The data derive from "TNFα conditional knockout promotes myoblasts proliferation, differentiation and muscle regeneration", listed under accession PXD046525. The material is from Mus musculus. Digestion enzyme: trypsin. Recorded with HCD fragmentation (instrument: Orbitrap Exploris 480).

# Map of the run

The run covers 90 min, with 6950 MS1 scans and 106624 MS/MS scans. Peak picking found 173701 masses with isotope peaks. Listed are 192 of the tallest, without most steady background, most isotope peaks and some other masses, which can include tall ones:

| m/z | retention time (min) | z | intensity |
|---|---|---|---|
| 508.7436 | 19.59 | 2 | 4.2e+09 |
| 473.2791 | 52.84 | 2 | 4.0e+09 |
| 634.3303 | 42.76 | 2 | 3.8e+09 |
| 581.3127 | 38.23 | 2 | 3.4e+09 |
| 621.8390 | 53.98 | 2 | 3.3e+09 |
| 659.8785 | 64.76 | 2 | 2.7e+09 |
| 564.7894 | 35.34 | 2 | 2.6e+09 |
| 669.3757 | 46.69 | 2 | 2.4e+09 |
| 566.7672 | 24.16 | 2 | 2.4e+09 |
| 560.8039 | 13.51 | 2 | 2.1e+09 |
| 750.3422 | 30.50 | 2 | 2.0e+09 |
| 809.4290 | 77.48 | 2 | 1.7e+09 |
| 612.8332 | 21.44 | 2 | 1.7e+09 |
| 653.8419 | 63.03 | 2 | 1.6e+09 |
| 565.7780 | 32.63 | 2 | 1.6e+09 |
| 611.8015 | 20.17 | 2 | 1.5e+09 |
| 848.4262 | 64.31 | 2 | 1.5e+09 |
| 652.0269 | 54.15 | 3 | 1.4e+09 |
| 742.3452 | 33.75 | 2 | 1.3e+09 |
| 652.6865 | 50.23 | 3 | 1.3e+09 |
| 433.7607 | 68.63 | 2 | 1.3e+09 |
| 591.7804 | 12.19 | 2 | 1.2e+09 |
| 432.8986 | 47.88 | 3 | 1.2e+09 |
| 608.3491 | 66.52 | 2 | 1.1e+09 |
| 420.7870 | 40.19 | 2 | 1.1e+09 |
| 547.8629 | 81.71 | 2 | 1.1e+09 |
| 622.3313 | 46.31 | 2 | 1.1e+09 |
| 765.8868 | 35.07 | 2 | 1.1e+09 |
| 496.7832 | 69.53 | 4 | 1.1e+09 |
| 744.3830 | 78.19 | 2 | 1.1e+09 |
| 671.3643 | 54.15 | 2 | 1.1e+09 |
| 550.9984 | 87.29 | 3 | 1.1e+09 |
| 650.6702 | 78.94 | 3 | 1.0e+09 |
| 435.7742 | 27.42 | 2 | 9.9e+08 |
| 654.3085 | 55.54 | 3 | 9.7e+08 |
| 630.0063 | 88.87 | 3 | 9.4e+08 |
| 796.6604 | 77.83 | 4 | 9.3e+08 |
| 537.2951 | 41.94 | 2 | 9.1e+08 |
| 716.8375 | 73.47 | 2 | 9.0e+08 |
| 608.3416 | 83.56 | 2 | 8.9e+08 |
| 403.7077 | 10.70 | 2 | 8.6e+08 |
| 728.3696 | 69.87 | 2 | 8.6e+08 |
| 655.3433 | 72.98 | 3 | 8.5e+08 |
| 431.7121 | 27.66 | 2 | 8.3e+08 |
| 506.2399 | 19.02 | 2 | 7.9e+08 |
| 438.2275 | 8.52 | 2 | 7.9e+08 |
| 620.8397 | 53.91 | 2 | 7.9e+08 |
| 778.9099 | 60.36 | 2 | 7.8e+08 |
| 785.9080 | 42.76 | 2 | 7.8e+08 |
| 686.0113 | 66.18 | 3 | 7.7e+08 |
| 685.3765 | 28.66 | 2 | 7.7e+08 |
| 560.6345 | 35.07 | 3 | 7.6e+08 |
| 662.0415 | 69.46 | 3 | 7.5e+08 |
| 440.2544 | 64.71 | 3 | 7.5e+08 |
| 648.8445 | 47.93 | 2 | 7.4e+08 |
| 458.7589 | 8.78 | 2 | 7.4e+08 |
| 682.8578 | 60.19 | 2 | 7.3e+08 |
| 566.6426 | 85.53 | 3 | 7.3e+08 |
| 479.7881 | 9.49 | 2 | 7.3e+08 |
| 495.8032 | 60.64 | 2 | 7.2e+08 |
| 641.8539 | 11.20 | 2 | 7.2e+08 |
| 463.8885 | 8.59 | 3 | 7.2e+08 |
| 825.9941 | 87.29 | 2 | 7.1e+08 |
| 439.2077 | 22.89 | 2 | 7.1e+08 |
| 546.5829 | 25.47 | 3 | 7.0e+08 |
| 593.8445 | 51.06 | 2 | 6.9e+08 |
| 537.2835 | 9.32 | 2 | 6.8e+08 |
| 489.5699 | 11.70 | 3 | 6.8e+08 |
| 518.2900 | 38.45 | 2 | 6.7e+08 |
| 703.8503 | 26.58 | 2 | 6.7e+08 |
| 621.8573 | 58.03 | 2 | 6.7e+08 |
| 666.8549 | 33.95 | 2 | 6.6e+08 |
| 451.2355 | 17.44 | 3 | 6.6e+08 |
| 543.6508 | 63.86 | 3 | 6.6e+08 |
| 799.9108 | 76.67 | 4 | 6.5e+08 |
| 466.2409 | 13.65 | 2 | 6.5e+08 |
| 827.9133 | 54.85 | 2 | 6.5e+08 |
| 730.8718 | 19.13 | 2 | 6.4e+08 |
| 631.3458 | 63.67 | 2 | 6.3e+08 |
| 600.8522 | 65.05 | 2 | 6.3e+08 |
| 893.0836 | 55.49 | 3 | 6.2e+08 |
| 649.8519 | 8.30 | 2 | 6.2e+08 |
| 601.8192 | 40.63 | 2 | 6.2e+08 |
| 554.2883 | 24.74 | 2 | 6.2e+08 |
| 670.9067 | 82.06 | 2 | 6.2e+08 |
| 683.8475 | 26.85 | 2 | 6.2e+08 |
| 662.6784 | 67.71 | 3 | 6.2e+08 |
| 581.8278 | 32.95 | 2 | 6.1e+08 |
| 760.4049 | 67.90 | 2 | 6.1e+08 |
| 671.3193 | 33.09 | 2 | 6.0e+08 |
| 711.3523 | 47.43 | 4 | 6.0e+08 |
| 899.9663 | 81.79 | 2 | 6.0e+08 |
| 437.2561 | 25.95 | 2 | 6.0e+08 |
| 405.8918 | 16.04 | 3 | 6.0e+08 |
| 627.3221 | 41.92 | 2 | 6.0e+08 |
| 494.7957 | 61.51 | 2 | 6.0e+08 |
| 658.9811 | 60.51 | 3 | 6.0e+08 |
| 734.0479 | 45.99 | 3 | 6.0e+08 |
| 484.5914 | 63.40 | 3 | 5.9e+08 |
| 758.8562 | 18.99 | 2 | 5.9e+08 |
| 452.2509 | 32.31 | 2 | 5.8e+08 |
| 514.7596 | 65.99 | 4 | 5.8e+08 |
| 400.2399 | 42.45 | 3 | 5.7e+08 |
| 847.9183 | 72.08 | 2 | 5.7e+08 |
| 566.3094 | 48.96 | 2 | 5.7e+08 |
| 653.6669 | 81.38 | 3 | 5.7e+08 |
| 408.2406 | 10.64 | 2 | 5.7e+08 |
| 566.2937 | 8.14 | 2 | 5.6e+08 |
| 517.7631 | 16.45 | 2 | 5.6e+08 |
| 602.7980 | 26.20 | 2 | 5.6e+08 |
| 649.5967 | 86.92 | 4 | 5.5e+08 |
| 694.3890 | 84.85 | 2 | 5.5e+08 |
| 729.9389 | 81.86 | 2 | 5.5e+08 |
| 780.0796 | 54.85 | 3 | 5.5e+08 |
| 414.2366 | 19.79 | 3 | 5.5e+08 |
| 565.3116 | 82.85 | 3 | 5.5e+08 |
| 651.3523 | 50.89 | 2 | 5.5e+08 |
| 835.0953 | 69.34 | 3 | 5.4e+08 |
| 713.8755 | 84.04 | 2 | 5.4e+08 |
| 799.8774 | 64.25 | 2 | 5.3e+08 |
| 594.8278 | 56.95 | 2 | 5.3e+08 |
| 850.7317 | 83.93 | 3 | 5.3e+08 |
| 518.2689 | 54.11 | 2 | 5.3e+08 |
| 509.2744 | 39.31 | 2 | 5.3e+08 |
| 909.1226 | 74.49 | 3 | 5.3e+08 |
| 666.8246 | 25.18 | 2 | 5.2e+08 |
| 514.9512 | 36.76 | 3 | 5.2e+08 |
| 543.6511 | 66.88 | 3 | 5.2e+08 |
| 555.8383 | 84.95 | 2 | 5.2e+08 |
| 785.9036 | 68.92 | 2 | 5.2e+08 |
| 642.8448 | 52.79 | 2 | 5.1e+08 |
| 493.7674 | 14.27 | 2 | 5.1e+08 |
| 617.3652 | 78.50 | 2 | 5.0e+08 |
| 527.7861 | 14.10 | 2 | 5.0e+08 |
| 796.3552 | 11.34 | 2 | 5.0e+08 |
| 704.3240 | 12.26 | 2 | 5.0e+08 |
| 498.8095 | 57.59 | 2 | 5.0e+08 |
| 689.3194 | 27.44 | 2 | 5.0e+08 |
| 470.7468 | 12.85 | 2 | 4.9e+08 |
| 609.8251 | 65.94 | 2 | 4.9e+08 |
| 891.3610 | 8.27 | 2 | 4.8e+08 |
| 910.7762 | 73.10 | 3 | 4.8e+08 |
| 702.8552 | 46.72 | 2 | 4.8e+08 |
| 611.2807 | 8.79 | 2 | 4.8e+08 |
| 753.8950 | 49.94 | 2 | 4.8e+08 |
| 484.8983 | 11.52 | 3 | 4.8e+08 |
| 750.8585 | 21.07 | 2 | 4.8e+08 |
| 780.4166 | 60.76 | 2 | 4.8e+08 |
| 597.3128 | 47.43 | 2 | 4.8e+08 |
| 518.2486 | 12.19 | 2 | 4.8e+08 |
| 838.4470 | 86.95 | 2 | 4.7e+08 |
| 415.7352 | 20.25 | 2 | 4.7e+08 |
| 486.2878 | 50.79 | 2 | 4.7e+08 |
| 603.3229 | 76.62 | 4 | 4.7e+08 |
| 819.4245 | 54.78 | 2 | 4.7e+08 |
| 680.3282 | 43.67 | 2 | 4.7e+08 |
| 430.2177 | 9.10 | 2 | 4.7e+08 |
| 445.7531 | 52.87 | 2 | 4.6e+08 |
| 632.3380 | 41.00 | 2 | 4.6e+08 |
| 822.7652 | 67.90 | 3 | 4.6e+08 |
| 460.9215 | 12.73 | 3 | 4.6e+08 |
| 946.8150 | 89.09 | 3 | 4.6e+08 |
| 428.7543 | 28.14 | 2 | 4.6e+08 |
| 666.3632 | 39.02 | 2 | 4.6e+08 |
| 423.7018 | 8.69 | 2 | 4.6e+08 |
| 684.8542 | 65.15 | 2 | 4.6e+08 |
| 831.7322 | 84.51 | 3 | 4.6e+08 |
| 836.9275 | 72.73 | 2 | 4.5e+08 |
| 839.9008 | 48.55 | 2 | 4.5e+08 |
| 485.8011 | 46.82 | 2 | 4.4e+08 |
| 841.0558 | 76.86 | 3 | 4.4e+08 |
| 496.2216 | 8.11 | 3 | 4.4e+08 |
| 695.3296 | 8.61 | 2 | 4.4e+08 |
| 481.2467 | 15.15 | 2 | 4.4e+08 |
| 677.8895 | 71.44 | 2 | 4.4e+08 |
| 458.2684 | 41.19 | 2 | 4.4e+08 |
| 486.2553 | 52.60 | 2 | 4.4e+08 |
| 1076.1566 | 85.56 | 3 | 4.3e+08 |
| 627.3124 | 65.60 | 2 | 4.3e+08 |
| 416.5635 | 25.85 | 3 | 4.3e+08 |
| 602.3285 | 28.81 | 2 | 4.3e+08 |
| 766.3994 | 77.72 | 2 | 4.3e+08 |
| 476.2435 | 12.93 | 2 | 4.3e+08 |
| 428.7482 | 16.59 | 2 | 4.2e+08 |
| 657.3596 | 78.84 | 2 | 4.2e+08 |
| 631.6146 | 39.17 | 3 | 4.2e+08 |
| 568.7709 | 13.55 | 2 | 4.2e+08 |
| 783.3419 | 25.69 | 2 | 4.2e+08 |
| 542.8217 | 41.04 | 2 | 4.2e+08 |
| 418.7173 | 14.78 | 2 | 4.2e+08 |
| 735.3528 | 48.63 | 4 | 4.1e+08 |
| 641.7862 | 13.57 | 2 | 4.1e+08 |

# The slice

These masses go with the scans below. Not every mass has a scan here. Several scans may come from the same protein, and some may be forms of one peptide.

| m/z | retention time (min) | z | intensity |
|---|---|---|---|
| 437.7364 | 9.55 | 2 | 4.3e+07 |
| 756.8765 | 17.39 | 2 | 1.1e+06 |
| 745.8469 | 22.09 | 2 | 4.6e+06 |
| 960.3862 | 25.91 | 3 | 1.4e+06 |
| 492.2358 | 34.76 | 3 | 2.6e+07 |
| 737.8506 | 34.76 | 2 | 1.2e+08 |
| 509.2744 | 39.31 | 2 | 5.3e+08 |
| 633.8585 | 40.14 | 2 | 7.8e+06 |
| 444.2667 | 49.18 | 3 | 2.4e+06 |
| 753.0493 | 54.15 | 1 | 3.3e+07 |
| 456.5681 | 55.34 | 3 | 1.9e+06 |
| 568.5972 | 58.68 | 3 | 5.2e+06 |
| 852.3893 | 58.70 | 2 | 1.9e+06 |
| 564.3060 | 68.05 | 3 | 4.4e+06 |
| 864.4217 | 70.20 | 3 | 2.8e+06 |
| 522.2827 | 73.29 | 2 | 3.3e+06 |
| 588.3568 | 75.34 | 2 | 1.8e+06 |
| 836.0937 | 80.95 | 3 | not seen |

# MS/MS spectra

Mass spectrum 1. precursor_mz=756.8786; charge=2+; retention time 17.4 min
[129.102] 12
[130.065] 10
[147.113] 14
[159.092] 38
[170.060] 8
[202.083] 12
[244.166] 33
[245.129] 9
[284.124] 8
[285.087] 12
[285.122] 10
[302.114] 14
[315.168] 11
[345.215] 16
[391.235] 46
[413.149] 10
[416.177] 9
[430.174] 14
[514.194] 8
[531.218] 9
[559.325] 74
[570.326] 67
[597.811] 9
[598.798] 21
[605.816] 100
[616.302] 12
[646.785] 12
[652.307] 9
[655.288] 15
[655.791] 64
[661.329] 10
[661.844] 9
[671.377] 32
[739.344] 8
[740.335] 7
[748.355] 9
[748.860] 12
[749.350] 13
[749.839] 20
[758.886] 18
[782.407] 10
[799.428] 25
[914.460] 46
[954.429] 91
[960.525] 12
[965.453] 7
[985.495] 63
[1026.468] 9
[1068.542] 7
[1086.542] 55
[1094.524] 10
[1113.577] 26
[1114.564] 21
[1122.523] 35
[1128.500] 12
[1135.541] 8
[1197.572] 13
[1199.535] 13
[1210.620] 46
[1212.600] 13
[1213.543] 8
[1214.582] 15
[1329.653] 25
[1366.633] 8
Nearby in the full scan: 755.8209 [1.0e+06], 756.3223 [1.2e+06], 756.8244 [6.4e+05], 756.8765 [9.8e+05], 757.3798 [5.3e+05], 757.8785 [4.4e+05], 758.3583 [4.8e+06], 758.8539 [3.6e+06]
Leading candidate: SSQPPADRDPAPFK, 90%
Assigned peaks:
y1-H2O+	129.10
y1+	147.11
internal PAD	284.12
b3-H2O+	285.12
y3+	391.24
y5+	559.33
y11++	605.82
internal PPADRD	652.31
y12-NH3++	661.33
prec-NH3++	748.36
prec-NH3++ 13C	748.86
b9+	954.43
a11+	1094.52
y10+	1113.58
b11+	1122.52
y11+	1210.62
b13+	1366.63

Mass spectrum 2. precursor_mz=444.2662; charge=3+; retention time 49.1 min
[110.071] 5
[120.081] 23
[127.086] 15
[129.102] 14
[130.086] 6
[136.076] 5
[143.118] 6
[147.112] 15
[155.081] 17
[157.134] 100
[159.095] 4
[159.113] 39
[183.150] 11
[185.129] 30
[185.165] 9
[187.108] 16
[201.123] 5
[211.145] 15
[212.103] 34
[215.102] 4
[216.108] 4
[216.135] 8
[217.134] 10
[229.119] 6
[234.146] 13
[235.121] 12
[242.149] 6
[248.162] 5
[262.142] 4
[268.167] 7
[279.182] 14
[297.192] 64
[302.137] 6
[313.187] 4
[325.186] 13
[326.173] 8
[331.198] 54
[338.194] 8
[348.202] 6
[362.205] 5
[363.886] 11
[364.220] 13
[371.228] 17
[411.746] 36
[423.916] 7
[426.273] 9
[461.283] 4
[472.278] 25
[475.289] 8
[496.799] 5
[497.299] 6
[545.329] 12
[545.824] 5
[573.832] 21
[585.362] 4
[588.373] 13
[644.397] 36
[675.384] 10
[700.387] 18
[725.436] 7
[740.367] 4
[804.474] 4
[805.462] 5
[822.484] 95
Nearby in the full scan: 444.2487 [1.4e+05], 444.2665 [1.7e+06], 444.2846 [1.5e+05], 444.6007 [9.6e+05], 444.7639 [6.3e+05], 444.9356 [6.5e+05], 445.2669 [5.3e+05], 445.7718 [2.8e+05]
Leading candidate: ALGPGIPHIINTK, 99%
Assigned peaks:
imm H	110.07
y1-H2O+	129.10
y1-NH3+	130.09
y1+	147.11
a2+	157.13
b2+	185.13
internal GPG	212.10
b3+	242.15
y2+	248.16
internal LGP	268.17
internal LGPG	325.19
internal IPH	348.20
y3+	362.21
y10+++	363.89
y10+++ 13C	364.22
y7++	411.75
y4+	475.29
y9++	496.80
y10++	545.33
y11++	573.83
y5+	588.37
y6+	725.44
y7-H2O+	804.47
y7-NH3+	805.46
y7+	822.48

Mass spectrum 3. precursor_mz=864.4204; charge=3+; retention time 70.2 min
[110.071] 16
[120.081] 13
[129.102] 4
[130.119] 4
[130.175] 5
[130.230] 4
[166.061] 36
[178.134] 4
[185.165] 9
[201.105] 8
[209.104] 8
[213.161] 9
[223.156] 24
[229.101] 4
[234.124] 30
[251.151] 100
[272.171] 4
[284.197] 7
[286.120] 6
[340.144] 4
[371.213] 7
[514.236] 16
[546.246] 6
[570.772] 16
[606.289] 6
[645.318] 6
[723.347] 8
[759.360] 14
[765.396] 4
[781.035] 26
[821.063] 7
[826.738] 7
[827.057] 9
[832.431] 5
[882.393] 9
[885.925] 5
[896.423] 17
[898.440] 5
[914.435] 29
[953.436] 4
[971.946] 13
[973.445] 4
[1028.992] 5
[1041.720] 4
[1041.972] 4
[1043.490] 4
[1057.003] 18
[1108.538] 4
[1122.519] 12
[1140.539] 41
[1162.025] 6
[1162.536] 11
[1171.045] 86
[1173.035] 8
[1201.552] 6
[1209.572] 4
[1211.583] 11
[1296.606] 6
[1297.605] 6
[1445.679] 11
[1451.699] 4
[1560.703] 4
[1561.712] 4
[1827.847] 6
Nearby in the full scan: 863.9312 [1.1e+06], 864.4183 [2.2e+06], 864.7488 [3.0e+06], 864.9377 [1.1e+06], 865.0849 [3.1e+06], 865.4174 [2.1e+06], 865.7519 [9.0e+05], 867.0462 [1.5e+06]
Leading candidate: LHPMGIDGPIDSFAPFHNVNC[Carbamidomethyl]PR, 90%
Assigned peaks:
imm H	110.07
imm F	120.08
internal PM-CO	201.11
a2+	223.16
internal PM	229.10
b2+	251.15
y2+	272.17
internal PMG	286.12
internal PMGID	514.24
y4+	546.25
y9++	570.77
y10++	606.29
y5+	645.32
y12++	723.35
y6+	759.36
y21+++	781.04
y15++	885.93
y7+	896.42
y16++	914.44
y17++	971.95
y8+	1043.49
y19++	1057.00
y20++	1122.52
y9+	1140.54
y21-H2O++	1162.03
y21-NH3++	1162.54
y21++	1171.05
y10+	1211.58
y12+	1445.68
b14+	1451.70
y13+	1560.70
y13+ 13C	1561.71
y16+	1827.85

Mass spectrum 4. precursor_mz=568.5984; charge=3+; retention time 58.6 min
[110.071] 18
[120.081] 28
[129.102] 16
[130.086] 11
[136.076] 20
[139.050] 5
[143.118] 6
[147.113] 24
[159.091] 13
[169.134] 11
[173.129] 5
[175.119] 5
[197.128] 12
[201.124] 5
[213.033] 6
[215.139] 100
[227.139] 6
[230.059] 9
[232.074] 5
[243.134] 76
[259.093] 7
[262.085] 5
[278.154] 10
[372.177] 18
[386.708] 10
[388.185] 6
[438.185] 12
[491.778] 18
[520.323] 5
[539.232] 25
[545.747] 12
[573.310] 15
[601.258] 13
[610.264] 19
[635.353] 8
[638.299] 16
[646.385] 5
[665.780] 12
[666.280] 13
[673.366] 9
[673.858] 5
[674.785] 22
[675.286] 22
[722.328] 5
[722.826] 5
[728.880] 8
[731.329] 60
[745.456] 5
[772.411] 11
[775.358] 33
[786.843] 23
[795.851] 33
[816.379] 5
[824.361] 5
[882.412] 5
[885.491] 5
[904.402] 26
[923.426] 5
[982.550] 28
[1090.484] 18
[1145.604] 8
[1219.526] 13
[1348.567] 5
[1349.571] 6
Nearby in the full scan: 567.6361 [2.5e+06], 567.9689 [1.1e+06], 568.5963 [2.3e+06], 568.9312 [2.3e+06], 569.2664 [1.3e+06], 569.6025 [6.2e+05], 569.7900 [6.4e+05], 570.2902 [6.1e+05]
Leading candidate: IELEEWEHVTC[Carbamidomethyl]MK, 99%
Assigned peaks:
imm H	110.07
y1-H2O+	129.10
y1-NH3+	130.09
y1+	147.11
imm W	159.09
internal VT-CO	173.13
internal VT	201.12
a2+	215.14
b2+	243.13
internal EE	259.09
internal TC[Carbamidomethyl]	262.09
y2+	278.15
internal ELE	372.18
y6++	388.19
y3+	438.19
y4+	539.23
y8++	545.75
y9-H2O++	601.26
y9++	610.26
y5+	638.30
y10-H2O++	665.78
y10-NH3++	666.28
y10++	674.79
y10++ 13C	675.29
y11-H2O++	722.33
y11-H2O++ 13C	722.83
y11++	731.33
y6+	775.36
y12-H2O++	786.84
y12++	795.85
y7+	904.40
y8+	1090.48
y9+	1219.53
y10+	1348.57
y10+ 13C	1349.57

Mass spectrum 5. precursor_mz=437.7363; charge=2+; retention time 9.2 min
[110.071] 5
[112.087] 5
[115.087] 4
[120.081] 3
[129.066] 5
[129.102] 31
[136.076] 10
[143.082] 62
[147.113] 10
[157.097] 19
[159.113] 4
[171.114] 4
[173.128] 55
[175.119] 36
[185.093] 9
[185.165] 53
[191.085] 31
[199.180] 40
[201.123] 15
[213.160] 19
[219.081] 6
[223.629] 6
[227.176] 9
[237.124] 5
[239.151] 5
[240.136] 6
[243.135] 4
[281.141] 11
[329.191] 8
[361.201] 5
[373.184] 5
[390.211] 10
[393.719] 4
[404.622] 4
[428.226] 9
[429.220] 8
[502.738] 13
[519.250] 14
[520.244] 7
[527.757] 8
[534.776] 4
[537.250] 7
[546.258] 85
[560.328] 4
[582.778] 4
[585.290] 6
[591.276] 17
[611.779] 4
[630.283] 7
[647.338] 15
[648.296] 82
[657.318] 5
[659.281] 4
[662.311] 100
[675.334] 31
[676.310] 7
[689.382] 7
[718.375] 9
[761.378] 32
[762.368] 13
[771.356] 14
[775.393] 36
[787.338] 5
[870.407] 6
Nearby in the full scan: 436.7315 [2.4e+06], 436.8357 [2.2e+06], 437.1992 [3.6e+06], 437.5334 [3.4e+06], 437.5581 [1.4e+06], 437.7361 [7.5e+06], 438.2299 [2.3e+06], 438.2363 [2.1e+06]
Leading candidate: IVAAETDR, 85%
Assigned peaks:
imm R-NH3	112.09
y1+	175.12
a2+	185.17
b2+	213.16
y3-H2O+	373.18
prec-NH3++	429.22
y5+	591.28
y6+	662.31
y7+	761.38

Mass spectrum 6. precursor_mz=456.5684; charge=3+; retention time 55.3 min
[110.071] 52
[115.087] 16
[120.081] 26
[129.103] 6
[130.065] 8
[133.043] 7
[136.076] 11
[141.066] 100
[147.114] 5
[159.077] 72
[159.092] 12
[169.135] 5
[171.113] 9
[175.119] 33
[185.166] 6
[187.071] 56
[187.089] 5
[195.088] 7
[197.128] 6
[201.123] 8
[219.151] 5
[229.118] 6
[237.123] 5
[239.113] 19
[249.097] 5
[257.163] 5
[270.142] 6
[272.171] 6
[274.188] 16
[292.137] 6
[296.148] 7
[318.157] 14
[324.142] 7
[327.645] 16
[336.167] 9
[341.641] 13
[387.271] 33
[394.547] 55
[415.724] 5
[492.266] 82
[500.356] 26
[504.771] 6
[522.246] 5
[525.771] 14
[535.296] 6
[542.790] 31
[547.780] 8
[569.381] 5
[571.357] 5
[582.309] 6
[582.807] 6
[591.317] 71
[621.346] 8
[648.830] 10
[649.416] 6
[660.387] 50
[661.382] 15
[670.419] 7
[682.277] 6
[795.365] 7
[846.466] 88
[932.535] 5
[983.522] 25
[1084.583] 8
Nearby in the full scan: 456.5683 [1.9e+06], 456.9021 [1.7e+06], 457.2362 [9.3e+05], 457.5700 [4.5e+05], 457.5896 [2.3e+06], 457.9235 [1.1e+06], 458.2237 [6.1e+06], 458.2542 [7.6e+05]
Leading candidate: ADPTHWC[Carbamidomethyl]LLVR, 99%
Assigned peaks:
imm H	110.07
imm C(cam)	133.04
a2+	159.08
imm W	159.09
y1+	175.12
b2+	187.07
internal TH	239.11
y2-NH3+	257.16
y2+	274.19
internal PTH-H2O	318.16
internal PTH	336.17
y3+	387.27
y9+++	394.55
y7++	492.27
y4+	500.36
internal PTHW	522.25
y8++	542.79
y9-H2O++	582.31
y9-NH3++	582.81
y9++	591.32
y10++	648.83
y5+	660.39
internal PTHWC[Carbamidomethyl]	682.28
internal PTHWC[Carbamidomethyl]L	795.37
y6+	846.47
y7+	983.52

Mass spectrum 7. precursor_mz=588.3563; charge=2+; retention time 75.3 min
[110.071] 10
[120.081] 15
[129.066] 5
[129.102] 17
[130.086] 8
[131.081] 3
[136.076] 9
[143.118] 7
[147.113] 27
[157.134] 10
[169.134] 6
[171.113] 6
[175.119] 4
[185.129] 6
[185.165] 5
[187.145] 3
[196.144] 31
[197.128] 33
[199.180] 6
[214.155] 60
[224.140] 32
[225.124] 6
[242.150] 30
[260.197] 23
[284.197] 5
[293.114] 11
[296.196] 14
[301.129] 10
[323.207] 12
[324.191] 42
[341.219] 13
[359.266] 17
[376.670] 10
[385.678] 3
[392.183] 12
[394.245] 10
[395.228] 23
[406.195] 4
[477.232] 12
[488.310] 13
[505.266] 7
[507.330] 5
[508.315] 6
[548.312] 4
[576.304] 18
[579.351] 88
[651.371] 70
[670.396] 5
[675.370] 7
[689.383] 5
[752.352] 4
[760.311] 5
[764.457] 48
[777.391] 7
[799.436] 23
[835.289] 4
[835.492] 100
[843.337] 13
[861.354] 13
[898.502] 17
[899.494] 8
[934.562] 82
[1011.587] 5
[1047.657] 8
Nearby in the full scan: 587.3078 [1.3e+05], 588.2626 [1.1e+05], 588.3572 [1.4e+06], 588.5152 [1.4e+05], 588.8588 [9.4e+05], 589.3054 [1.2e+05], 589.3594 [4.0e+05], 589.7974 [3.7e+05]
Leading candidate: QLVAIYEVLK, 99%
Assigned peaks:
y1-H2O+	129.10
y1-NH3+	130.09
imm Y	136.08
internal VA-CO	143.12
y1+	147.11
internal AI-CO	157.13
internal VA	171.11
internal AI	185.13
a2+	214.16
b2-H2O+	224.14
b2-NH3+	225.12
b2+	242.15
y2+	260.20
internal LVA	284.20
internal YE	293.11
b3-H2O+	323.21
b3-NH3+	324.19
b3+	341.22
y3+	359.27
internal YEV	392.18
b4-H2O+	394.25
b4-NH3+	395.23
internal IYE	406.20
internal AIYE	477.23
y4+	488.31
internal IYEV	505.27
b5-H2O+	507.33
b5-NH3+	508.32
prec-H2O++	579.35
y5+	651.37
b6-H2O+	670.40
y6+	764.46
b7-H2O+	799.44
y7+	835.49
b8-H2O+	898.50
b8-NH3+	899.49
y8+	934.56
b9-H2O+	1011.59

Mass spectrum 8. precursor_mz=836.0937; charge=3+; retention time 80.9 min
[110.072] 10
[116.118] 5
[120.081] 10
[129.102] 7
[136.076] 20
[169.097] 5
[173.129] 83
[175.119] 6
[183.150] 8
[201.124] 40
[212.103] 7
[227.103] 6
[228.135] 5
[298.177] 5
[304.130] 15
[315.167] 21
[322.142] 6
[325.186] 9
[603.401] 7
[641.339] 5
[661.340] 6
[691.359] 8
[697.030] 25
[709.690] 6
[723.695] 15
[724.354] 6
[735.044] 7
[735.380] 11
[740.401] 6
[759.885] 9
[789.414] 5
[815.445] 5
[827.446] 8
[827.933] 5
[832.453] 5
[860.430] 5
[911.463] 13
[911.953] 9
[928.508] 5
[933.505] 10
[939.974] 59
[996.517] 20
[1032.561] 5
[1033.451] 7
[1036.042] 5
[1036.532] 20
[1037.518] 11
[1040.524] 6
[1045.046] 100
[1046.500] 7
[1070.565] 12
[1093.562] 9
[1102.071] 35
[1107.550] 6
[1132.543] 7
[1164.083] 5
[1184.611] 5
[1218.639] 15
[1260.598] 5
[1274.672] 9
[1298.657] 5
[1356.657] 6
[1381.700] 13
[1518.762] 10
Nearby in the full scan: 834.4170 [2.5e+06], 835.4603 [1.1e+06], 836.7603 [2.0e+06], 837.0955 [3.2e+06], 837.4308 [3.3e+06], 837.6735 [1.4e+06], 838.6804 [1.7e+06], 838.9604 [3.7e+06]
Leading candidate: GTYLPQTYIIQEEMVVTEHVR, 90%
Assigned peaks:
imm H	110.07
imm Y	136.08
y1+	175.12
b3-H2O+	304.13
b3+	322.14
y5+	641.34
y12++	735.38
y6+	740.40
y17++	1036.53
b9+	1037.52
y11+	1356.66
b13-H2O+	1518.76

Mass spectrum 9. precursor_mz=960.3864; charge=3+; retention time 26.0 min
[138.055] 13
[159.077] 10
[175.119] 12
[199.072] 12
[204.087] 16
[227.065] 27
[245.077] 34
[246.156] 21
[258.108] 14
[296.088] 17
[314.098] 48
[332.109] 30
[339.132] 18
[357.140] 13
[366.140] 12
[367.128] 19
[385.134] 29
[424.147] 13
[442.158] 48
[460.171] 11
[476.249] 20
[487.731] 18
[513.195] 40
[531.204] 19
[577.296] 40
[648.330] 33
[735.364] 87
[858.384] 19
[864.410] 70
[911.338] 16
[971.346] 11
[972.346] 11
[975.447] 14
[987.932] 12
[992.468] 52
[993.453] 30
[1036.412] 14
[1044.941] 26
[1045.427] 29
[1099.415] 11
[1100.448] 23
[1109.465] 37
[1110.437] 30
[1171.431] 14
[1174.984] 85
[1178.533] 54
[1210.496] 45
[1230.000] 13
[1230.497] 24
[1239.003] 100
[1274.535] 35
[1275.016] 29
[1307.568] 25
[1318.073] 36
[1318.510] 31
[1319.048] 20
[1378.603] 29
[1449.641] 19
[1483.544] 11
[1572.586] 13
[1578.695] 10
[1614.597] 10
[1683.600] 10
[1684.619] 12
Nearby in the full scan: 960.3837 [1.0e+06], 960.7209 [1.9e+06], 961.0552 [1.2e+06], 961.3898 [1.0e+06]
Leading candidate: EDSAGAMEDEEHEAAEGEQESATTEAR, 99%
Assigned peaks:
internal SA	159.08
y1+	175.12
b2-H2O+	227.07
b2+	245.08
y2+	246.16
internal EQ	258.11
b3-H2O+	314.10
b3+	332.11
b4-H2O+	385.13
b5-H2O+	442.16
b5+	460.17
y4+	476.25
y9-H2O++	487.73
b6-H2O+	513.20
b6+	531.20
y5+	577.30
y6+	648.33
y7+	735.36
y16++	858.38
y8+	864.41
y9-NH3+	975.45
y9+	992.47
y19-NH3++	1036.41
y19++	1044.94
y20-H2O++	1100.45
y20++	1109.47
y21++	1174.98
y11+	1178.53
y22++	1210.50
y23-H2O++	1230.00
y23-NH3++	1230.50
y23++	1239.00
y24++	1274.54
y12+	1307.57
y13+	1378.60
y14+	1449.64
b14-H2O+	1483.54
b15+	1572.59
y15+	1578.70
b16-H2O+	1683.60

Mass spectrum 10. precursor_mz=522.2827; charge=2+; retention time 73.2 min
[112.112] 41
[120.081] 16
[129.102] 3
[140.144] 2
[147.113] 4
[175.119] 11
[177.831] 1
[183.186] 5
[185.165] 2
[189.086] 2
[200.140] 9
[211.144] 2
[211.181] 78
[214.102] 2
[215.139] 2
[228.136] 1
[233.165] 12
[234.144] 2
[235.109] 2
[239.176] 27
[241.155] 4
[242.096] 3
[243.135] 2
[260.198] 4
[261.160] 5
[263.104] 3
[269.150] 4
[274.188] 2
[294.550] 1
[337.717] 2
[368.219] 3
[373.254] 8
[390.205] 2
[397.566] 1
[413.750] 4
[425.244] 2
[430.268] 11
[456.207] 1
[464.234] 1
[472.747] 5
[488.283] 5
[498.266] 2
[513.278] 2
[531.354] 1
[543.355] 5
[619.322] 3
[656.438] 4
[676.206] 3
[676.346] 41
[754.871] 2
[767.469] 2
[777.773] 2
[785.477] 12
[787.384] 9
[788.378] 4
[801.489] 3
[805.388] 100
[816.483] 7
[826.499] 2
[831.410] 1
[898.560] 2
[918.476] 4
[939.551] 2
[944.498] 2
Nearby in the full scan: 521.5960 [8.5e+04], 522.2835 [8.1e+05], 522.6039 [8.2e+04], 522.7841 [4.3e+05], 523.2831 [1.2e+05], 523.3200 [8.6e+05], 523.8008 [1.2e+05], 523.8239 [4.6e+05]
Leading candidate: [Delta:H(2)C(2)]-VLEGMDVVR, 80%
Assigned peaks:
y1+	175.12
a2+	211.18
internal LE-CO	215.14
b2+	239.18
internal LE	243.14
y2+	274.19
b3+	368.22
y3+	373.25
b4+	425.24
y4+	488.28
prec-H2O++	513.28
y5+	619.32
y6+	676.35
y7-H2O+	787.38
y7+	805.39
y8+	918.48

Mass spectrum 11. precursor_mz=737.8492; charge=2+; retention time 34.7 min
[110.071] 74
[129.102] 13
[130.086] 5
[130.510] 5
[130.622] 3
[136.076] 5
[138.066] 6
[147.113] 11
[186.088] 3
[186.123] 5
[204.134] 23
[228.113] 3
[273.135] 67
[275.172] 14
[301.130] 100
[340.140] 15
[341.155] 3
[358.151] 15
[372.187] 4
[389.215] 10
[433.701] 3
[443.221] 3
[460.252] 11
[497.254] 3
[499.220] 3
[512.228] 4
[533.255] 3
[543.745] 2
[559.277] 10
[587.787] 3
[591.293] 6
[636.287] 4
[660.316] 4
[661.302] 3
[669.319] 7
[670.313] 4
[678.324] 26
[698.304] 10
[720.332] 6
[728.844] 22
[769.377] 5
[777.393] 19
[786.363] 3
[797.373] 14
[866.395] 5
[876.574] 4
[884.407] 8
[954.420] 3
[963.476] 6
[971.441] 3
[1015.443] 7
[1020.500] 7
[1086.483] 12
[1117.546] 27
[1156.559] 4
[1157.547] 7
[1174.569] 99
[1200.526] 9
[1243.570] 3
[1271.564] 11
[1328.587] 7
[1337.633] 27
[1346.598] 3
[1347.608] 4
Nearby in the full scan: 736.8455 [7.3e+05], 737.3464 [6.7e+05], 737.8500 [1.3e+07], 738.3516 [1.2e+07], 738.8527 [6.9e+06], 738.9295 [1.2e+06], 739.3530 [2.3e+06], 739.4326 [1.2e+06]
Leading candidate: HYGPGWVSMANAGK, 99%
Assigned peaks:
imm H	110.07
y1-H2O+	129.10
y1-NH3+	130.09
imm Y	136.08
y1+	147.11
internal AN	186.09
y2-H2O+	186.12
y2+	204.13
a2+	273.14
y3+	275.17
b2+	301.13
b3-H2O+	340.14
b3+	358.15
y4-NH3+	372.19
y4+	389.22
b8-H2O++	433.70
y5-NH3+	443.22
y5+	460.25
b9-H2O++	499.22
b5+	512.23
b10++	543.75
y11++	559.28
y12++	587.79
y6+	591.29
b12++	636.29
y7-H2O+	660.32
y7-NH3+	661.30
y13++	669.32
a6+	670.31
y7+	678.32
b6+	698.30
prec-H2O++	728.84
a7+	769.38
y8+	777.39
b7+	797.37
b8-H2O+	866.40
b8+	884.41
y9+	963.48
b9+	1015.44
y10+	1020.50
b10+	1086.48
y11+	1117.55
y12-H2O+	1156.56
y12-NH3+	1157.55
y12+	1174.57
b11+	1200.53
a12+	1243.57
b12+	1271.56
b13+	1328.59
y13+	1337.63

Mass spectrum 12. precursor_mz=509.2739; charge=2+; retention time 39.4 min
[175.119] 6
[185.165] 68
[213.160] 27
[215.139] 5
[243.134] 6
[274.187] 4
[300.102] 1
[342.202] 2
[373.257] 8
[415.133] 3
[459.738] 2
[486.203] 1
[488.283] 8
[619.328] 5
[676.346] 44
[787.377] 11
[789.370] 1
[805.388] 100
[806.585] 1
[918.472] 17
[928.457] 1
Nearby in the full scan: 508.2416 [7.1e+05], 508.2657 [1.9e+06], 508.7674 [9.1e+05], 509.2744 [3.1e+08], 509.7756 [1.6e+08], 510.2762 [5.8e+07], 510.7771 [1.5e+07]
Leading candidate: VLEGMDVVR, 99%
Assigned peaks:
y1+	175.12
a2+	185.17
b2+	213.16
internal LE-CO	215.14
internal LE	243.13
y2+	274.19
b3+	342.20
y3+	373.26
y8++	459.74
y4+	488.28
y5+	619.33
y6+	676.35
y7-H2O+	787.38
y7+	805.39
y8+	918.47

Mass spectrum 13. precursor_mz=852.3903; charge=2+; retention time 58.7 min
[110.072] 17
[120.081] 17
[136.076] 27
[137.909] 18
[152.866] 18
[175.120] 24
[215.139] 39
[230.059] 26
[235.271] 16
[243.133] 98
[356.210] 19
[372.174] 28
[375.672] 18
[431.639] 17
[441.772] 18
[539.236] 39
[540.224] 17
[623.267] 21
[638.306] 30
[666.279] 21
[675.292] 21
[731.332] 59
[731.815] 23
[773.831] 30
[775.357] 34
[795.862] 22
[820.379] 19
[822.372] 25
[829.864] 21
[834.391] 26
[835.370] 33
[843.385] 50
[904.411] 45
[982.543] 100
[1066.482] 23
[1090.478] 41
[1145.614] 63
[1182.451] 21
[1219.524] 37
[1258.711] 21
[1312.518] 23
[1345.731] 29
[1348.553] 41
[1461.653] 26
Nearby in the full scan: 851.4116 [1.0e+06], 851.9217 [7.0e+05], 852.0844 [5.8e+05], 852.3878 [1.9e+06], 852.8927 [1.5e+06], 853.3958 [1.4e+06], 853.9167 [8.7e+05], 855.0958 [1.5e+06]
The same neutral mass as scan 4, in a different charge state and at about the same time. The peaks in common include scan 4's y5+, y6+, y7+, y8+, y9+, y10+, y11++ and y12++.
Leading candidate: IELEEWEHVTC[Carbamidomethyl]MK, 99%
Assigned peaks:
imm H	110.07
a2+	215.14
b2+	243.13
internal ELE	372.17
y4+	539.24
y5+	638.31
y10-NH3++	666.28
y11++	731.33
y6+	775.36
y12++	795.86
prec-H2O++	843.39
y7+	904.41
b8+	1066.48
y8+	1090.48
y9+	1219.52
y10+	1348.55
y11+	1461.65

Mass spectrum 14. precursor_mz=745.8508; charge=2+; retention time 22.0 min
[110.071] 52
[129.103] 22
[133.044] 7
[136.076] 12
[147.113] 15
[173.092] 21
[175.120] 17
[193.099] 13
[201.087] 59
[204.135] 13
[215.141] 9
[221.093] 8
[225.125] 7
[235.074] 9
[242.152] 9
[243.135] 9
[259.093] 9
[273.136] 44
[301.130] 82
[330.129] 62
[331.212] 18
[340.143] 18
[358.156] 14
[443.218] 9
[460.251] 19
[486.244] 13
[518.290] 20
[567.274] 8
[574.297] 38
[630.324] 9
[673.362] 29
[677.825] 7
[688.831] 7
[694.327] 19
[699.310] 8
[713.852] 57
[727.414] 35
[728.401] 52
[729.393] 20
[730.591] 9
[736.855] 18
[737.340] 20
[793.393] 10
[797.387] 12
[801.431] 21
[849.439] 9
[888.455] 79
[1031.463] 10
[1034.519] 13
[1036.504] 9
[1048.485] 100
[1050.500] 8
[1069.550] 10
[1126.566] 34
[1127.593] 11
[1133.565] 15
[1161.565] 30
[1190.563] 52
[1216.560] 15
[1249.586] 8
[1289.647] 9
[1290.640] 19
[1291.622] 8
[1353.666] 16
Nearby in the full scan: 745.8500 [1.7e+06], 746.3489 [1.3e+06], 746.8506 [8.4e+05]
Leading candidate: unknown

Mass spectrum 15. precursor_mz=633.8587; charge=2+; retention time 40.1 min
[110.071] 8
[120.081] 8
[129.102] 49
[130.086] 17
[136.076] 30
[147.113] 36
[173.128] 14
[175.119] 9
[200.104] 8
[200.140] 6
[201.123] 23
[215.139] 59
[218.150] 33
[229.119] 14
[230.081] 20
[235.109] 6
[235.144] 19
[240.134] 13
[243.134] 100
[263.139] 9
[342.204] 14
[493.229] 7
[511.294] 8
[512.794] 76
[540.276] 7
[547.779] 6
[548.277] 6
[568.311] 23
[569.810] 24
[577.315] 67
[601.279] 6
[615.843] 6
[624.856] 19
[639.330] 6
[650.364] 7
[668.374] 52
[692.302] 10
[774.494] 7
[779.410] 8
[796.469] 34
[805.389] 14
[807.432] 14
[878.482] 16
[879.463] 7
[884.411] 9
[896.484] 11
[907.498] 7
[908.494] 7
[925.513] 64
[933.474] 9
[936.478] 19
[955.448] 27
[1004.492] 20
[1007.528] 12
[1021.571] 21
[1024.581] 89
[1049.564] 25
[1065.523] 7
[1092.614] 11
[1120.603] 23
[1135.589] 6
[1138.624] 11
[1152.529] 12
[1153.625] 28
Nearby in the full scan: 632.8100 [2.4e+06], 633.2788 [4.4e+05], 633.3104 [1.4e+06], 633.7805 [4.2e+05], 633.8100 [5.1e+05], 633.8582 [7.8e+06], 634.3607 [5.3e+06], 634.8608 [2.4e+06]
Leading candidate: IEVEKPFAIAK plus a sodium ion in place of a proton (+21.982 Da), site not determined, 90%
Assigned peaks:
imm F	120.08
y1-H2O+	129.10
y1-NH3+	130.09
y1+	147.11
y2-H2O+	200.14
y2-NH3+	201.12
a2+	215.14
y2+	218.15
internal EV	229.12
b2+	243.13
b3+	342.20
b4+	493.23
y9++	512.79
y10-H2O++	568.31
y10++	577.32
prec-H2O++	624.86
y7+	774.49
y8-H2O+	907.50
y8-NH3+	908.49
y8+	925.51
b8+	936.48
a9+	1021.57
y9+	1024.58
b9+	1049.56
a10+	1092.61
b10+	1120.60
y10+	1153.63

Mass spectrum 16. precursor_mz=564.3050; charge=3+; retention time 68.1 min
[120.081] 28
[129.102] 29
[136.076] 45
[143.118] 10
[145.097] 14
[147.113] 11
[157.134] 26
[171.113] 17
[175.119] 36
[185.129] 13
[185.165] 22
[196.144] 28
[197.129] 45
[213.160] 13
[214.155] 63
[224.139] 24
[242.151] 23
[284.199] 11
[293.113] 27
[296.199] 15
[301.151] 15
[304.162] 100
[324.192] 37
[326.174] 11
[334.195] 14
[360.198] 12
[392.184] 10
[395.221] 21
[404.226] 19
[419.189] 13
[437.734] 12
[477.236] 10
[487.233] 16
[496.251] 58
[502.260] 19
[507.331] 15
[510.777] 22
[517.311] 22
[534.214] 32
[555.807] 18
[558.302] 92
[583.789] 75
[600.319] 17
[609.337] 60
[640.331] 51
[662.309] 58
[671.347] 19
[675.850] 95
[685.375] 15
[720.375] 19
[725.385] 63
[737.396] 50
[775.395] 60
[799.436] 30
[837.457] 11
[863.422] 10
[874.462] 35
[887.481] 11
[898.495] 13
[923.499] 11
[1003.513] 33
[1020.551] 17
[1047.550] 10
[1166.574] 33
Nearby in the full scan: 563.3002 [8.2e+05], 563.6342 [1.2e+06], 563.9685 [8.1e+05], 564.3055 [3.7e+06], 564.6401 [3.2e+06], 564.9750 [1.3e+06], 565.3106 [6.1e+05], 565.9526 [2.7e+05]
Compared with scan 7, the neutral mass is about 515.20 Da heavier. The peaks in common include that scan's b2+. Moved by the same mass: scan 7's y1+ to 662.31 (y5+ here), y2+ to 775.40 (y6+ here), y3+ to 874.46 (y7+ here), y4+ to 1003.51 (y8+ here), y5+ to 1166.57 (y9+ here).
Leading candidate: QLVAIYEVLKDDER, 99%
Assigned peaks:
imm Y	136.08
internal VA-CO	143.12
internal AI-CO	157.13
internal VA	171.11
y1+	175.12
internal AI	185.13
internal LV-CO	185.17
internal LV	213.16
a2+	214.16
b2-H2O+	224.14
b2+	242.15
internal LVA	284.20
internal YE	293.11
y2+	304.16
b3-NH3+	324.19
internal YEV	392.18
y3+	419.19
y7++	437.73
internal AIYE	477.24
y8++	502.26
b5-H2O+	507.33
y4+	534.21
prec-H2O+++	558.30
y9++	583.79
y10++	640.33
y5+	662.31
y11++	675.85
b12-H2O++	685.38
y12++	725.39
y6+	775.40
b7-H2O+	799.44
y7+	874.46
b8-H2O+	898.50
y8+	1003.51
y9+	1166.57

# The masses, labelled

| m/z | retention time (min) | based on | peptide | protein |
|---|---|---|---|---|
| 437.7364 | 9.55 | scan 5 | IVAAETDR | Polr1e |
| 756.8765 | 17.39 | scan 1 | SSQPPADRDPAPFK | Cpsf1 |
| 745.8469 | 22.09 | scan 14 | unknown | - |
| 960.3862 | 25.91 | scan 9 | EDSAGAMEDEEHEAAEGEQESATTEAR | Dnajc1 |
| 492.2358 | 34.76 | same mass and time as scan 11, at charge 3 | HYGPGWVSMANAGK | Ppib |
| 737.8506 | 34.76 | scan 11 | HYGPGWVSMANAGK | Ppib |
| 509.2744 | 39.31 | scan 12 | VLEGMDVVR | Ppib |
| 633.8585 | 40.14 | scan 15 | IEVEKPFAIAK + a sodium ion in place of a proton (+21.982 Da) (site open) | Ppib |
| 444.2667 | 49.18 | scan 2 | ALGPGIPHIINTK | Polr1e |
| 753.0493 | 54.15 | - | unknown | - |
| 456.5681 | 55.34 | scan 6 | ADPTHWC[Carbamidomethyl]LLVR | Cpsf1 |
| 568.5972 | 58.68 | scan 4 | IELEEWEHVTC[Carbamidomethyl]MK | Cpsf1 |
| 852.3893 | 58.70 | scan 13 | IELEEWEHVTC[Carbamidomethyl]MK | Cpsf1 |
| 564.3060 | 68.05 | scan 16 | QLVAIYEVLKDDER | Dnajc1 |
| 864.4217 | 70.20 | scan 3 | LHPMGIDGPIDSFAPFHNVNC[Carbamidomethyl]PR | Cpsf1 |
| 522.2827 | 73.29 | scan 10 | [Delta:H(2)C(2)]-VLEGMDVVR (uncertain) | Ppib, if the peptide is right |
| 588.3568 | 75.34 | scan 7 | QLVAIYEVLK | Dnajc1 |
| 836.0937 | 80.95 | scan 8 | GTYLPQTYIIQEEMVVTEHVR | Itm2c |

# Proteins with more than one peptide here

- Scans 1, 3, 4, 6 and 13: 4 peptides of Cleavage and polyadenylation specificity factor subunit 1 (Cpsf1, Q9EPU4). These scans cover residues 763-787, 961-983 and 1090-1102 of its 1441 residues.
- Scans 2 and 5: 2 peptides of DNA-directed RNA polymerase I subunit RPA49 (Polr1e, Q8K202). These scans cover residues 74-81 and 360-372 of its 482 residues.
- Scans 7, 9 and 16: 3 peptides of DnaJ homolog subfamily C member 1 (Dnajc1, Q61712). These scans cover residues 104-117 and 413-439 of its 552 residues.
- Scans 11, 12 and 15: 3 peptides of Peptidyl-prolyl cis-trans isomerase B (Ppib, P24369). These scans cover residues 132-145, 172-180 and 205-215 of its 216 residues. Scan 10 may belong here too.